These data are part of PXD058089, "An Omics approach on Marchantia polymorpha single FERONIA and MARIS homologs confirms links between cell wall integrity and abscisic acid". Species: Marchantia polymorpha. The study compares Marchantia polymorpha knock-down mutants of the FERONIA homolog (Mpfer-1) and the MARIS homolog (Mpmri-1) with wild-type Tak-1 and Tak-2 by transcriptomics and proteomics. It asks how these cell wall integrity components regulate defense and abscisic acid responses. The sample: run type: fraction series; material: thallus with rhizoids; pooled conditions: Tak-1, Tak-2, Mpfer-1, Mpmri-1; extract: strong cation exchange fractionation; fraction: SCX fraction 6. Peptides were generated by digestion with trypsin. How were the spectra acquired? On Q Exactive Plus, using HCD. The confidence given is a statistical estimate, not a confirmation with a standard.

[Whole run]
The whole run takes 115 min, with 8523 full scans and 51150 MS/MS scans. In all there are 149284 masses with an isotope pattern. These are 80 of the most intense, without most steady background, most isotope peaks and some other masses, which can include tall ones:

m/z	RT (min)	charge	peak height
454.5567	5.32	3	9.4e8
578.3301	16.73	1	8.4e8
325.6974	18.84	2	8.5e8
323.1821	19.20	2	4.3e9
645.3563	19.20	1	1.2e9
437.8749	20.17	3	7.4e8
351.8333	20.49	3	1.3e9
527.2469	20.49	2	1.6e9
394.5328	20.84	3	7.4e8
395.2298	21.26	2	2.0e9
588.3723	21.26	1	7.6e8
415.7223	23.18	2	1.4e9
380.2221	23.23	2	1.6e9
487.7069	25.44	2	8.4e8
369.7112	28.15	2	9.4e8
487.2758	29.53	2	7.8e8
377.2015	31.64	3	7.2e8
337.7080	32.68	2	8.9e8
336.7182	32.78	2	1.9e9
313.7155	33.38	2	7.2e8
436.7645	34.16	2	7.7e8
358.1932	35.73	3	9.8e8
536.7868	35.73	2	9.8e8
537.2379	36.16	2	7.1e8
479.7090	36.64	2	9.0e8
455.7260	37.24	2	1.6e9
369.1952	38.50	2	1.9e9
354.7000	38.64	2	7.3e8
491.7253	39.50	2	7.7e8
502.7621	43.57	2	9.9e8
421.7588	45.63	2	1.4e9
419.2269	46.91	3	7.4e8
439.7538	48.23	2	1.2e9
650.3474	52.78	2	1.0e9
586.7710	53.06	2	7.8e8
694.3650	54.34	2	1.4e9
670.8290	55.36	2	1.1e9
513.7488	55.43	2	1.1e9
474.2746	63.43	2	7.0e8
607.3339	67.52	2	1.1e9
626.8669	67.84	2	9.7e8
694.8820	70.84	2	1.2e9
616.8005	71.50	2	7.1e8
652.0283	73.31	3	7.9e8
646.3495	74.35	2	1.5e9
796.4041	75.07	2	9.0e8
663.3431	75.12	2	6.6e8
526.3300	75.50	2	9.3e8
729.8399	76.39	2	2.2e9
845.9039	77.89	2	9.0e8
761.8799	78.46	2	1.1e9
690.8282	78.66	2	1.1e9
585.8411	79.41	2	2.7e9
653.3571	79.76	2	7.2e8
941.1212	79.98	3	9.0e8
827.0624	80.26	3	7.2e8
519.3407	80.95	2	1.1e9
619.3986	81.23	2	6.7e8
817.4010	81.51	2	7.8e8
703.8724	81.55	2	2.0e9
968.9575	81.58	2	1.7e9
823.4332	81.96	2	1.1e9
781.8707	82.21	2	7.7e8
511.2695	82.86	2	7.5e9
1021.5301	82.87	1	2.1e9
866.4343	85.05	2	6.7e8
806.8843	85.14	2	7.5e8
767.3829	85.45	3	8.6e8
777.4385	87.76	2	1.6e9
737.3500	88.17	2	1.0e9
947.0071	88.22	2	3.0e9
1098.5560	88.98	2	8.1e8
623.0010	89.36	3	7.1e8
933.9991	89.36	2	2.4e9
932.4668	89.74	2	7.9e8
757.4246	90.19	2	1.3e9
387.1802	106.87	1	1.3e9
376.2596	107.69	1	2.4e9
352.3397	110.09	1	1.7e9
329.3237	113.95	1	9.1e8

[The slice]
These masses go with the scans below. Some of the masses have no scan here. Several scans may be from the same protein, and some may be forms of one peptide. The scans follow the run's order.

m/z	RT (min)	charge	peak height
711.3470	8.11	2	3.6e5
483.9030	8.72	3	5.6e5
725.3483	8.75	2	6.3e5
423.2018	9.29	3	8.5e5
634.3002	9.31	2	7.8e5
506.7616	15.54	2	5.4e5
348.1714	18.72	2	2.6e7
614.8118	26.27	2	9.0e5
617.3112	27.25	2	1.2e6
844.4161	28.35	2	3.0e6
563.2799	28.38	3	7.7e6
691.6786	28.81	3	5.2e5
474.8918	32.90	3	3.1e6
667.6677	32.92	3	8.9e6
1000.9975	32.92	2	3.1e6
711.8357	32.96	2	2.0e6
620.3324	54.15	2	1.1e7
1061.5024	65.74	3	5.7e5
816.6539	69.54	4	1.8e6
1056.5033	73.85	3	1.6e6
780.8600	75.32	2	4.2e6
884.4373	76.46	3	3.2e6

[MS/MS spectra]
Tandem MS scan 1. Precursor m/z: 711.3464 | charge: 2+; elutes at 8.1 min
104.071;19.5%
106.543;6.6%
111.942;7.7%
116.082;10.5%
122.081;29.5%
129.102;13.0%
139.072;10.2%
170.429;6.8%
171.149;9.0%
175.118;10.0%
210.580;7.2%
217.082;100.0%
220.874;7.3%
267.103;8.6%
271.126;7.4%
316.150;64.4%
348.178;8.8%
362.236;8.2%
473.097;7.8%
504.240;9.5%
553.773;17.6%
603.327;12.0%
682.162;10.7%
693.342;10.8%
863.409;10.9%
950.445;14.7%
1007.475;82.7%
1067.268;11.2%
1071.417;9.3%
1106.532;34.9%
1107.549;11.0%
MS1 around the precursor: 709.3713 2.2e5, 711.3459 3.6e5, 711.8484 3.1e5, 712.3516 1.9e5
Assignments:
* 362.236 = y3
* 863.409 = y9
* 950.445 = y10
* 1007.475 = y11
* 504.240 = y11^2
* 1106.532 = y12
* 553.773 = y12^2
* 217.082 = b2
* 316.150 = b3
* 129.102 = y1-H2O
Proposed peptide: SEVVGSSNAGGDSKK
Reliability: 90%
From: Eukaryotic translation initiation factor 4 gamma 2 (AXG93_2145s1300, A0A176VZX5)

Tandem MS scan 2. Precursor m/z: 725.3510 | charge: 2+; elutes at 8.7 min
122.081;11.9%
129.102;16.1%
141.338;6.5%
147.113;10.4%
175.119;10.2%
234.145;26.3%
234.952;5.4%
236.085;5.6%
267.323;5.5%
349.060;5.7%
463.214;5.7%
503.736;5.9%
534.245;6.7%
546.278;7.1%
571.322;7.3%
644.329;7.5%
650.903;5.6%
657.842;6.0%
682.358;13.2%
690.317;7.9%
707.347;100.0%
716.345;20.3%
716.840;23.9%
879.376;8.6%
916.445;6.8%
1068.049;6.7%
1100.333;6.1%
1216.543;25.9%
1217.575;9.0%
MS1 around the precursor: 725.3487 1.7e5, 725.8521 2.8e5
Assignments:
* 147.113 = y1
* 234.145 = y2
* 463.214 = y5
* 534.245 = y6
* 879.376 = y10
* 571.322 = b5
* 916.445 = b9
* 1216.543 = b13
* 129.102 = y1-H2O
* 716.345 = p-H2O^2
* 716.840 = p-NH3^2
Proposed peptide: RSEVVGSSNAGGDSK
Reliability: 90%
From: Eukaryotic translation initiation factor 4 gamma 2 (AXG93_2145s1300, A0A176VZX5)

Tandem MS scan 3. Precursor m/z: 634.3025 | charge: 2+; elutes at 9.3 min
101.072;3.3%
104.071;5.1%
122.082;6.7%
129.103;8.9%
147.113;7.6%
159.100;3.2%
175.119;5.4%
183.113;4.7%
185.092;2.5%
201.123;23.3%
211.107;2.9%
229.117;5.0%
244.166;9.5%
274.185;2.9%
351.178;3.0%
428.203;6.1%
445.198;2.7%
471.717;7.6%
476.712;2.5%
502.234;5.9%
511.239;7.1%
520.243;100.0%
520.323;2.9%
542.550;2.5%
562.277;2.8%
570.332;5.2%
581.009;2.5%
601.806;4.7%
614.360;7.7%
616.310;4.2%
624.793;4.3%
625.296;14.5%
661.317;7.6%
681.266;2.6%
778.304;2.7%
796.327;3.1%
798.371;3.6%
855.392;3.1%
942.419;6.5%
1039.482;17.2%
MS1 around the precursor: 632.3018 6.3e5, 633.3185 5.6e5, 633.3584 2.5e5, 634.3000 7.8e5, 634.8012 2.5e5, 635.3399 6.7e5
Assignments:
* 147.113 = y1
* 244.166 = y2
* 661.317 = y7
* 798.371 = y8
* 855.392 = y9
* 428.203 = y9^2
* 942.419 = y10
* 471.717 = y10^2
* 1039.482 = y11
* 520.243 = y11^2
* 229.117 = b2
* 129.103 = y1-H2O
* 511.239 = y11-H2O^2
* 211.107 = b2-H2O
* 201.123 = a2
* 625.296 = p-H2O^2
* 185.092 = internal PS
Proposed peptide: EVPSGHGGESSPK
Reliability: 90%
From: Eukaryotic translation initiation factor 4 gamma 2 (AXG93_2145s1300, A0A176VZX5)

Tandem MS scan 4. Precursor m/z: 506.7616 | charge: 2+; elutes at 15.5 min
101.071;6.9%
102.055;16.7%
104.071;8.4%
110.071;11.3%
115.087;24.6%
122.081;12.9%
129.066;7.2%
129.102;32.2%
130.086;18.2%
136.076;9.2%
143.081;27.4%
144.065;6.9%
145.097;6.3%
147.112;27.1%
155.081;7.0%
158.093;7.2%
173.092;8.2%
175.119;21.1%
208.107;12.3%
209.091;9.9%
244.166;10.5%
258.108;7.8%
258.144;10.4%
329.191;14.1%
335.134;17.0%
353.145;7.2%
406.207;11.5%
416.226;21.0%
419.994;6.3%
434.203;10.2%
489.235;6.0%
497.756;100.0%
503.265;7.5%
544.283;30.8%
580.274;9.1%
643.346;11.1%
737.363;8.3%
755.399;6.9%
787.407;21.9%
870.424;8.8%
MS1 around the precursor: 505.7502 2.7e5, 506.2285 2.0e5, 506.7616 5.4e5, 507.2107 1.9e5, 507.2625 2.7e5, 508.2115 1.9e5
Assignments:
* 175.119 = y1
* 329.191 = y3
* 416.226 = y4
* 544.283 = y5
* 643.346 = y6
* 787.407 = y8
* 158.093 = y1-NH3
* 208.107 = b2-H2O
* 209.091 = b2-NH3
* 353.145 = b4-NH3
* 580.274 = b6-NH3
* 101.071 = a1
* 497.756 = p-H2O^2
* 155.081 = internal PG
Proposed peptide: QPGSVQSPGR
Reliability: 99%
From: Eukaryotic translation initiation factor 4 gamma 2 (AXG93_2145s1300, A0A176VZX5)

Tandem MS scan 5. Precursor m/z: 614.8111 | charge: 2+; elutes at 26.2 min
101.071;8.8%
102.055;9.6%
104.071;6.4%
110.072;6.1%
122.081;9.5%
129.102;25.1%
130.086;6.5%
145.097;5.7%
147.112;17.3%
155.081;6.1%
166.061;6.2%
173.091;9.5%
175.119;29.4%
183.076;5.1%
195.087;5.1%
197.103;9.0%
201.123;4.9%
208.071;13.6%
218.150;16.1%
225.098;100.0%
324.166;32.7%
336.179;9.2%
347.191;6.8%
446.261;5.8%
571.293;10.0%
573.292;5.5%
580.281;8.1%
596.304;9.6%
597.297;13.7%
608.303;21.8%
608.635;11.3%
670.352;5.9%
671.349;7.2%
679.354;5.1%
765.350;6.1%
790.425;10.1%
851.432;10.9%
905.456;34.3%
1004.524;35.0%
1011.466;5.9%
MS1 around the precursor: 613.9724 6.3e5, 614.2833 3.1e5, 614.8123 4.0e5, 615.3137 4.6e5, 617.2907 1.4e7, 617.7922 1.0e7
Assignments:
* 147.112 = y1
* 218.150 = y2
* 347.191 = y3
* 446.261 = y4
* 790.425 = y8
* 905.456 = y9
* 1004.524 = y10
* 571.293 = y11^2
* 225.098 = b2
* 324.166 = b3
* 1011.466 = b10
* 129.102 = y1-H2O
* 130.086 = y1-NH3
* 201.123 = y2-NH3
* 765.350 = b8-H2O
* 197.103 = a2
* 102.055 = immonium E
* 110.072 = immonium H
Proposed peptide: SHVN[Deamidated]GTSVVEAK
Reliability: 98%
From: Eukaryotic translation initiation factor 4 gamma 2 (AXG93_2145s1300, A0A176VZX5)

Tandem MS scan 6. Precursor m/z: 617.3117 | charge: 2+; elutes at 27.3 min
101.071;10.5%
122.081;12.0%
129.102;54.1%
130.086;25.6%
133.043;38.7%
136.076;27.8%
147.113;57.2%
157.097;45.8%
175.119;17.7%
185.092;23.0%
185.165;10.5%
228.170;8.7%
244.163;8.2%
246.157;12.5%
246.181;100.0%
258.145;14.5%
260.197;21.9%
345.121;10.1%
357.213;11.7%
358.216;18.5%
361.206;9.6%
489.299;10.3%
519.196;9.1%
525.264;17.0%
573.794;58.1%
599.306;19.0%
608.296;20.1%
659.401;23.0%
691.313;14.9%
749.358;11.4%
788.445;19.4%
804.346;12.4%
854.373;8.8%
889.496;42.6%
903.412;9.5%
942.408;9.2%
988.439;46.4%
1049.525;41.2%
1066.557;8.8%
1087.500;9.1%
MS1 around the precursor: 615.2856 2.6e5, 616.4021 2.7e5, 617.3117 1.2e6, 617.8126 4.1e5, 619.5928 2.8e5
Assignments:
* 147.113 = y1
* 246.181 = y2
* 361.206 = y3
* 489.299 = y4
* 659.401 = y6
* 788.445 = y7
* 889.496 = y8
* 1049.525 = y9
* 525.264 = y9^2
* 573.794 = y10^2
* 185.092 = b2
* 345.121 = b3
* 988.439 = b9
* 1087.500 = b10
* 129.102 = y1-H2O
* 130.086 = y1-NH3
* 228.170 = y2-H2O
* 157.097 = a2
* 608.296 = p-H2O^2
* 357.213 = internal LKD
* 133.043 = immonium C(cam)
Proposed peptide: SPC[Carbamidomethyl]TEGLKDVK
Reliability: 99%
From: Eukaryotic translation initiation factor 4 gamma 2 (AXG93_2145s1300, A0A176VZX5)

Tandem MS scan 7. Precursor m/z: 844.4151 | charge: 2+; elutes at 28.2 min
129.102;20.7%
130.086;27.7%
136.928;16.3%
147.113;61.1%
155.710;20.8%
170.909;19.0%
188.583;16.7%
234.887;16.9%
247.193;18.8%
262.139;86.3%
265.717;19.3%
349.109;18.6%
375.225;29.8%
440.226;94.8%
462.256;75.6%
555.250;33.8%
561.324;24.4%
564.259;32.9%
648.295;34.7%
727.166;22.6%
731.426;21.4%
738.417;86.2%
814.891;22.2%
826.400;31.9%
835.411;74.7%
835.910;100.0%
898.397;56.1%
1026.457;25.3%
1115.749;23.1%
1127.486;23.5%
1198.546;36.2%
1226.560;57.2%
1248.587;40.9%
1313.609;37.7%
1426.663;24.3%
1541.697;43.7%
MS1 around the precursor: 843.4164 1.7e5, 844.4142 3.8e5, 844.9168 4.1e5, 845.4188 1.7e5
Assignments:
* 147.113 = y1
* 262.139 = y2
* 375.225 = y3
* 462.256 = y4
* 561.324 = y5
* 1248.587 = y12
* 440.226 = b4
* 898.397 = b9
* 1026.457 = b10
* 1127.486 = b11
* 564.259 = b11^2
* 1226.560 = b12
* 1313.609 = b13
* 1541.697 = b15
* 129.102 = y1-H2O
* 130.086 = y1-NH3
* 555.250 = b11-H2O^2
* 648.295 = b13-H2O^2
* 835.411 = p-H2O^2
* 835.910 = p-NH3^2
Proposed peptide: RPADGTQGDQTVSIDK
Reliability: 99%
From: Eukaryotic translation initiation factor 4 gamma 2 (AXG93_2145s1300, A0A176VZX5)

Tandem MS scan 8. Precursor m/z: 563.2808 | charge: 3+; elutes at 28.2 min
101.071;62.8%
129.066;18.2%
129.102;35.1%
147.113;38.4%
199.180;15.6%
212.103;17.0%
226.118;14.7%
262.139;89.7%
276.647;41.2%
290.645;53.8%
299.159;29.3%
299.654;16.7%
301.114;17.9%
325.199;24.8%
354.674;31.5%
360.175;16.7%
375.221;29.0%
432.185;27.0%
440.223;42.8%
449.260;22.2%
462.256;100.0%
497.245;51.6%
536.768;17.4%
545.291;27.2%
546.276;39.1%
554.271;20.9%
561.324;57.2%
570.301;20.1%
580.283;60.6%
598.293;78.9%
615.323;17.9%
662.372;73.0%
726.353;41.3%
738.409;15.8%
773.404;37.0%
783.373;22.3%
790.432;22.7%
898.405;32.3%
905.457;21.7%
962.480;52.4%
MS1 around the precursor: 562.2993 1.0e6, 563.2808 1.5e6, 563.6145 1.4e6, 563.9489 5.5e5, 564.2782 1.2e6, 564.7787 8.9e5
The same neutral mass as scan 7, at another charge and at about the same time. Shared peaks include scan 7's b4, b9, y1, y2, y3, y4 and y5.
Assignments:
* 147.113 = y1
* 262.139 = y2
* 375.221 = y3
* 462.256 = y4
* 561.324 = y5
* 662.372 = y6
* 790.432 = y7
* 905.457 = y8
* 962.480 = y9
* 325.199 = b3
* 440.223 = b4
* 497.245 = b5
* 598.293 = b6
* 299.654 = b6^2
* 726.353 = b7
* 783.373 = b8
* 898.405 = b9
* 129.102 = y1-H2O
* 773.404 = y7-NH3
* 536.768 = y10-H2O^2
* 212.103 = b4-NH3^2
* 580.283 = b6-H2O
* 290.645 = b6-H2O^2
* 354.674 = b7-H2O^2
* 570.301 = a6
* 301.114 = internal QGD
* 101.071 = immonium Q
Proposed peptide: RPADGTQGDQTVSIDK
Reliability: 99%
From: Eukaryotic translation initiation factor 4 gamma 2 (AXG93_2145s1300, A0A176VZX5)

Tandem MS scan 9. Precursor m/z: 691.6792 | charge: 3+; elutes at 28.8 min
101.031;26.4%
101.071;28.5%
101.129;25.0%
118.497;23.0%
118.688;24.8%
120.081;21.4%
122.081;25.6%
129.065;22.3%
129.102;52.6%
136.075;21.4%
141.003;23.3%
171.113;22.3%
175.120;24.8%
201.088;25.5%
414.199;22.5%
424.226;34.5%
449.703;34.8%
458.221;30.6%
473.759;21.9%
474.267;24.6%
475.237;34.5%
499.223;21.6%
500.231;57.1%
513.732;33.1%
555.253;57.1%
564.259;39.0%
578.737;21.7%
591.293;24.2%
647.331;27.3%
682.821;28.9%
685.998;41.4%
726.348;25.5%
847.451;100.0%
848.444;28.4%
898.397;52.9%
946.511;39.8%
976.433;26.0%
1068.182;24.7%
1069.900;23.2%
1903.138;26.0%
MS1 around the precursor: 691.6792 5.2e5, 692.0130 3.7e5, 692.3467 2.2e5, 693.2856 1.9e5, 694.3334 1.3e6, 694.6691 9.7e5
Relative to scan 8, the neutral mass is about 385.20 Da heavier. The peaks in common include that scan's b7 and b9. Shifted by that mass: that scan's y2 to 647.331 (y6 here), y4 to 847.451 (y8 here), y5 to 946.511 (y9 here).
Assignments:
* 647.331 = y6
* 847.451 = y8
* 424.226 = y8^2
* 946.511 = y9
* 473.759 = y9^2
* 726.348 = b7
* 898.397 = b9
* 449.703 = b9^2
* 513.732 = b10^2
* 564.259 = b11^2
* 129.102 = y1-H2O
* 555.253 = b11-H2O^2
* 685.998 = p-NH3^3
* 101.071 = immonium Q
Proposed peptide: RPADGTQGDQTVSIDKEAGK
Reliability: 90%
From: Eukaryotic translation initiation factor 4 gamma 2 (AXG93_2145s1300, A0A176VZX5)

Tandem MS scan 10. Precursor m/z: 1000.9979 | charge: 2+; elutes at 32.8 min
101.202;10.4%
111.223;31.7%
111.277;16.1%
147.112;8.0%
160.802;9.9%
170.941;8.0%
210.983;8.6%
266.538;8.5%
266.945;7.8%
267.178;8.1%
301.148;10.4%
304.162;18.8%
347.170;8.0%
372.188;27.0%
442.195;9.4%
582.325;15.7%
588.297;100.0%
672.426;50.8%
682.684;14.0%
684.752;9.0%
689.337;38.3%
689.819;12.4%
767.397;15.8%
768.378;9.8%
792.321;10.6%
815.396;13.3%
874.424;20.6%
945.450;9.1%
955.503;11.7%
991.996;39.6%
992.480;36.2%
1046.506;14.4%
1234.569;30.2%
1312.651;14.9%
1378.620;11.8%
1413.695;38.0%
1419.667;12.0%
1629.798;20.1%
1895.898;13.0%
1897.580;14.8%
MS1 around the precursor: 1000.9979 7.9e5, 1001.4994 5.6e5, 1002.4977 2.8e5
Assignments:
* 147.112 = y1
* 588.297 = y6
* 689.337 = y7
* 874.424 = y9
* 945.450 = y10
* 1046.506 = y11
* 1234.569 = y13
* 1419.667 = y15
* 1629.798 = y17
* 815.396 = y17^2
* 301.148 = b3
* 372.188 = b4
* 582.325 = b6
* 767.397 = b8
* 955.503 = b10
* 1312.651 = b14
* 1413.695 = b15
* 991.996 = p-H2O^2
* 992.480 = p-NH3^2
Proposed peptide: KGDAPINASTTAGQTPGASEK
Reliability: 99%
From: Eukaryotic translation initiation factor 4 gamma 2 (AXG93_2145s1300, A0A176VZX5)

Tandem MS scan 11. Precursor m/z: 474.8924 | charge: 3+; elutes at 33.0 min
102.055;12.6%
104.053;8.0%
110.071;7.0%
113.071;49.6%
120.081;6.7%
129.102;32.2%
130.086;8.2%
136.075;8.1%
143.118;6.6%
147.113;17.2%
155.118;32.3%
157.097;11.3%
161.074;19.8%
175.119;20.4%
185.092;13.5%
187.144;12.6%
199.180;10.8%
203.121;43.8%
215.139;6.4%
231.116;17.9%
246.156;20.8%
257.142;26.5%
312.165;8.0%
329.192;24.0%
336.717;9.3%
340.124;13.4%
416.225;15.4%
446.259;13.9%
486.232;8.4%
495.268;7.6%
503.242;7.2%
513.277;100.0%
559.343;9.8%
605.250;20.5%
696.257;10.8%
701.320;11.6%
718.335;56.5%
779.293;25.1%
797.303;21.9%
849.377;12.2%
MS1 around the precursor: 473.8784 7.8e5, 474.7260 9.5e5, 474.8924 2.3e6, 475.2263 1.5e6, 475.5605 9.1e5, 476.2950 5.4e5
Assignments:
* 175.119 = y1
* 329.192 = y3
* 416.225 = y4
* 513.277 = y5
* 257.142 = y5^2
* 340.124 = b3
* 696.257 = b7
* 797.303 = b8
* 312.165 = y3-NH3
* 495.268 = y5-H2O
* 779.293 = b8-H2O
* 110.071 = immonium H
Proposed peptide: DSHPSGDTLPSPGR
Reliability: 99%
From: Eukaryotic translation initiation factor 4 gamma 2 (AXG93_2145s1300, A0A176VZX5)

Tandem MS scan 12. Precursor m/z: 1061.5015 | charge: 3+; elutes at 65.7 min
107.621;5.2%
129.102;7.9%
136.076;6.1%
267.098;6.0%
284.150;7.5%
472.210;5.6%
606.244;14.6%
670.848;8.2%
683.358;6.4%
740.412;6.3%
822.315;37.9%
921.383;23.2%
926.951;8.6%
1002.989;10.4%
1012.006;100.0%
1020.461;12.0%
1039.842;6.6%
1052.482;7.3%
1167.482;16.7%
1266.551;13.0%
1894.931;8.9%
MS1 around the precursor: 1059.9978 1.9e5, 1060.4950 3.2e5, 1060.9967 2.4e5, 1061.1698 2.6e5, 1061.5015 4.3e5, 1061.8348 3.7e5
Assignments:
* 606.244 = y6
* 822.315 = y8
* 921.383 = y9
* 1020.461 = y10
* 1167.482 = y11
* 1266.551 = y12
Proposed peptide: ASGKPSVLATANSESNSSVQVM[Oxidation]VVSEGDDGSR selected as M+1
Reliability: 50%
From: Eukaryotic translation initiation factor 4 gamma 2 (AXG93_2145s1300, A0A176VZX5), if the peptide is right

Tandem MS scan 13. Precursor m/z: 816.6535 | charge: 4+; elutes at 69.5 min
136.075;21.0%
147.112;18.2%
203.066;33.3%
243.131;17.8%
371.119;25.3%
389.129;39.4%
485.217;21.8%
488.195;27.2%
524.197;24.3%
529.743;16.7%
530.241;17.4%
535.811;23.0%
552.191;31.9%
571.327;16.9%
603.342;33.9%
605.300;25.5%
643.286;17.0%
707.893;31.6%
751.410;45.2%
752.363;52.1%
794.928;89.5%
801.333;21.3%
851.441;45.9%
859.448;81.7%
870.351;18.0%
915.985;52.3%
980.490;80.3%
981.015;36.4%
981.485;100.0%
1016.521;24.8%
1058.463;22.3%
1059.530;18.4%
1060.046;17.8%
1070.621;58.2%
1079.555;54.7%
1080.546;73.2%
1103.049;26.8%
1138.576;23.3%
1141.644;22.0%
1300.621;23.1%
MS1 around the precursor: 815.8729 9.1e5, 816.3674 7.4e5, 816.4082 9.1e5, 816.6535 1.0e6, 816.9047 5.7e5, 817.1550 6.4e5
Assignments:
* 147.112 = y1
* 603.342 = y6
* 1070.621 = y10
* 535.811 = y10^2
* 1141.644 = y11
* 571.327 = y11^2
* 707.893 = y14^2
* 751.410 = y15^2
* 794.928 = y16^2
* 859.448 = y17^2
* 915.985 = y18^2
* 1059.530 = y21^2
* 1103.049 = y22^2
* 1138.576 = y23^2
* 389.129 = b4
* 488.195 = b5
* 801.333 = b8
* 1058.463 = b11
* 371.119 = b4-H2O
* 870.351 = b9-H2O
* 243.131 = internal EL
Proposed peptide: DGSEVQNASVASSAELESSSSVAPELKPSGSKK selected as M+1
Reliability: 90%
From: Eukaryotic translation initiation factor 4 gamma 2 (AXG93_2145s1300, A0A176VZX5)

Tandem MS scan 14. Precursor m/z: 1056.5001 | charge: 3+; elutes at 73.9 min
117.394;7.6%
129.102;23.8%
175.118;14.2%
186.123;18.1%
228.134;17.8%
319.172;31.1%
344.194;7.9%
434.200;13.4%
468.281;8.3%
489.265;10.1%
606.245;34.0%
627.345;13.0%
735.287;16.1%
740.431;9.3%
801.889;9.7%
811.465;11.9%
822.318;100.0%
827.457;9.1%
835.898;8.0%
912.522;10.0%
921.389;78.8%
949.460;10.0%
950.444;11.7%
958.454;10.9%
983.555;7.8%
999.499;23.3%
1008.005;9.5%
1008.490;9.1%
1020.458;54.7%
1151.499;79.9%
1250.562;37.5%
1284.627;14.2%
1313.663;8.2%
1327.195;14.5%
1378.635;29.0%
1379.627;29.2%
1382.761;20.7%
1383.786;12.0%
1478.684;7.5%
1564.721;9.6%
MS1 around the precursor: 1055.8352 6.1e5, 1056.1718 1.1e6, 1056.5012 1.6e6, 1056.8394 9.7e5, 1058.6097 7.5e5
Assignments:
* 175.118 = y1
* 319.172 = y3
* 434.200 = y4
* 606.245 = y6
* 735.287 = y7
* 822.318 = y8
* 921.389 = y9
* 1020.458 = y10
* 1151.499 = y11
* 1250.562 = y12
* 1378.635 = y13
* 1564.721 = y15
* 344.194 = b4
* 627.345 = b7
* 740.431 = b8
* 811.465 = b9
* 912.522 = b10
* 983.555 = b11
* 1313.663 = b14
* 801.889 = b17^2
* 1008.490 = b21^2
* 950.444 = b20-NH3^2
* 999.499 = b21-H2O^2
* 186.123 = internal GK
* 228.134 = internal VQ
* 468.281 = internal PSVLA
* 1379.627 = y13 13C
Proposed peptide: ASGKPSVLATANSESN[Deamidated]SSVQVMVVSEGDDGSR selected as M+1
Reliability: 65%
Runners-up: ASGKPSVLATANSESNSSVQVMVVSEGDDGSR selected as M+2, probability 15%; ASGKPSVLATAN[Deamidated]SESNSSVQVMVVSEGDDGSR selected as M+1, probability 10%
Deamidation and a 13C precursor both add about 1 Da.
From: Eukaryotic translation initiation factor 4 gamma 2 (AXG93_2145s1300, A0A176VZX5)

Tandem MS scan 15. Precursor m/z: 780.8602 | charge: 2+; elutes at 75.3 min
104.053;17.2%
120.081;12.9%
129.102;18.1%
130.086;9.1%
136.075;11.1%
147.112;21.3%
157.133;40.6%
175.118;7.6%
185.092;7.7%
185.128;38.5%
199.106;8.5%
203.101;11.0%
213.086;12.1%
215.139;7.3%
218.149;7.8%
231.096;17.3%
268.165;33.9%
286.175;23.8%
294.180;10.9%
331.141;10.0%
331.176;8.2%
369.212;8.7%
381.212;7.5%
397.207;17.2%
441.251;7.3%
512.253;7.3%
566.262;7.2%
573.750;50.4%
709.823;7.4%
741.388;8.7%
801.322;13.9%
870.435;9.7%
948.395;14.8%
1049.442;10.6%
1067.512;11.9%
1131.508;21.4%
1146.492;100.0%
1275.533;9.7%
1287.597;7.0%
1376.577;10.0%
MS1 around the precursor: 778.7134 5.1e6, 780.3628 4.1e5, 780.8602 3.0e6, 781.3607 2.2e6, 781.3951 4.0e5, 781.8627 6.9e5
Assignments:
* 147.112 = y1
* 218.149 = y2
* 381.212 = y3
* 512.253 = y4
* 801.322 = y6
* 948.395 = y7
* 1146.492 = y9
* 573.750 = y9^2
* 1275.533 = y10
* 1376.577 = y11
* 185.128 = b2
* 286.175 = b3
* 129.102 = y1-H2O
* 130.086 = y1-NH3
* 268.165 = b3-H2O
* 397.207 = b4-H2O
* 157.133 = a2
* 199.106 = internal PT
* 203.101 = internal TE-CO
* 213.086 = internal TE-H2O
* 215.139 = internal LT
* 231.096 = internal TE
* 104.053 = immonium M
* 120.081 = immonium F
* 136.075 = immonium Y
Proposed peptide: ALTEPTFC[Carbamidomethyl]EMYAK
Reliability: 99%
From: Eukaryotic translation initiation factor 4 gamma 2 (AXG93_2145s1300, A0A176VZX5)

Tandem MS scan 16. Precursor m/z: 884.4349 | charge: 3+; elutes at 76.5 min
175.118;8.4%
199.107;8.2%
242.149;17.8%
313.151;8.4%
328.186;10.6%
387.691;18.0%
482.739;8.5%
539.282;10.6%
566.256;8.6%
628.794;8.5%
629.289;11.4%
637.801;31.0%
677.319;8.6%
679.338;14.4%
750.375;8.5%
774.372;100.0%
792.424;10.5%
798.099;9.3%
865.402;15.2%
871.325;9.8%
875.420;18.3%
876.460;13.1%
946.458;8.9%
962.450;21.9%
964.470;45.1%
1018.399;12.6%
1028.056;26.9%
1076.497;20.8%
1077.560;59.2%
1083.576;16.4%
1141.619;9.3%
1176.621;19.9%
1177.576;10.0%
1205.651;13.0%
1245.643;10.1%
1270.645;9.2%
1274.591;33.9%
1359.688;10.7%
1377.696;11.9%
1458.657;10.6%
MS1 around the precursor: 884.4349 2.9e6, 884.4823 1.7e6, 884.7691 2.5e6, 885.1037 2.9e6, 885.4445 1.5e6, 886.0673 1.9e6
Assignments:
* 175.118 = y1
* 677.319 = y6
* 774.372 = y7
* 387.691 = y7^2
* 875.420 = y8
* 962.450 = y9
* 1076.497 = y10
* 1274.591 = y12
* 637.801 = y12^2
* 566.256 = b5
* 679.338 = b6
* 750.375 = b7
* 865.402 = b8
* 964.470 = b9
* 482.739 = b9^2
* 1077.560 = b10
* 539.282 = b10^2
* 1176.621 = b11
* 1377.696 = b13
* 628.794 = y12-H2O^2
* 629.289 = y12-NH3^2
* 946.458 = b9-H2O
* 1245.643 = b12-H2O
* 1359.688 = b13-H2O
* 199.107 = internal PT
* 313.151 = internal NPT
* 328.186 = internal DVL
Proposed peptide: EAVEHIADVLVSNPTNSTPGQESTR
Reliability: 99%
From: Eukaryotic translation initiation factor 4 gamma 2 (AXG93_2145s1300, A0A176VZX5)

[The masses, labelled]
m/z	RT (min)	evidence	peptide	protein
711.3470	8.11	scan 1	SEVVGSSNAGGDSKK	Eukaryotic translation initiation factor 4 gamma 2 (A0A176VZX5)
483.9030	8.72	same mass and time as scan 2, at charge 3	RSEVVGSSNAGGDSK	Eukaryotic translation initiation factor 4 gamma 2 (A0A176VZX5)
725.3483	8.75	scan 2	RSEVVGSSNAGGDSK	Eukaryotic translation initiation factor 4 gamma 2 (A0A176VZX5)
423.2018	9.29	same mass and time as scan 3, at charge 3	EVPSGHGGESSPK	Eukaryotic translation initiation factor 4 gamma 2 (A0A176VZX5)
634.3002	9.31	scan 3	EVPSGHGGESSPK	Eukaryotic translation initiation factor 4 gamma 2 (A0A176VZX5)
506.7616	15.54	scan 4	QPGSVQSPGR	Eukaryotic translation initiation factor 4 gamma 2 (A0A176VZX5)
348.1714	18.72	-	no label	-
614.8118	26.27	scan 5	SHVN[Deamidated]GTSVVEAK	Eukaryotic translation initiation factor 4 gamma 2 (A0A176VZX5)
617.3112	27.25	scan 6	SPC[Carbamidomethyl]TEGLKDVK	Eukaryotic translation initiation factor 4 gamma 2 (A0A176VZX5)
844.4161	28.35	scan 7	RPADGTQGDQTVSIDK	Eukaryotic translation initiation factor 4 gamma 2 (A0A176VZX5)
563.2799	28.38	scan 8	RPADGTQGDQTVSIDK	Eukaryotic translation initiation factor 4 gamma 2 (A0A176VZX5)
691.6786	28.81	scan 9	RPADGTQGDQTVSIDKEAGK	Eukaryotic translation initiation factor 4 gamma 2 (A0A176VZX5)
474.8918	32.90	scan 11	DSHPSGDTLPSPGR	Eukaryotic translation initiation factor 4 gamma 2 (A0A176VZX5)
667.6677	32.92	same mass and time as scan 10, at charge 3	KGDAPINASTTAGQTPGASEK	Eukaryotic translation initiation factor 4 gamma 2 (A0A176VZX5)
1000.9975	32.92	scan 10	KGDAPINASTTAGQTPGASEK	Eukaryotic translation initiation factor 4 gamma 2 (A0A176VZX5)
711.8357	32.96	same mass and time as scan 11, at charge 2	DSHPSGDTLPSPGR	Eukaryotic translation initiation factor 4 gamma 2 (A0A176VZX5)
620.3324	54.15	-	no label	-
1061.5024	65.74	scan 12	ASGKPSVLATANSESNSSVQVM[Oxidation]VVSEGDDGSR selected as M+1 (uncertain)	Eukaryotic translation initiation factor 4 gamma 2 (A0A176VZX5), if the peptide is right
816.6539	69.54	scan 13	DGSEVQNASVASSAELESSSSVAPELKPSGSKK selected as M+1	Eukaryotic translation initiation factor 4 gamma 2 (A0A176VZX5)
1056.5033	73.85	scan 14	ASGKPSVLATANSESN[Deamidated]SSVQVMVVSEGDDGSR selected as M+1 (uncertain)	Eukaryotic translation initiation factor 4 gamma 2 (A0A176VZX5)
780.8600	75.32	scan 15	ALTEPTFC[Carbamidomethyl]EMYAK	Eukaryotic translation initiation factor 4 gamma 2 (A0A176VZX5)
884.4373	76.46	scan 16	EAVEHIADVLVSNPTNSTPGQESTR	Eukaryotic translation initiation factor 4 gamma 2 (A0A176VZX5)

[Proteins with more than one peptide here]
- Scans 1, 2, 3, 4, 5, 6, 7, 8, 9, 10, 11, 13, 14, 15 and 16: 14 peptides of Eukaryotic translation initiation factor 4 gamma 2 (AXG93_2145s1300, A0A176VZX5). These scans cover residues 915-935, 985-1016, 1072-1084, 1161-1191, 1193-1204, 1302-1326, 1406-1438, 1475-1490, 1581-1594, 1623-1632 and 1811-1823 of its 2629 residues. Scan 12 may belong here too.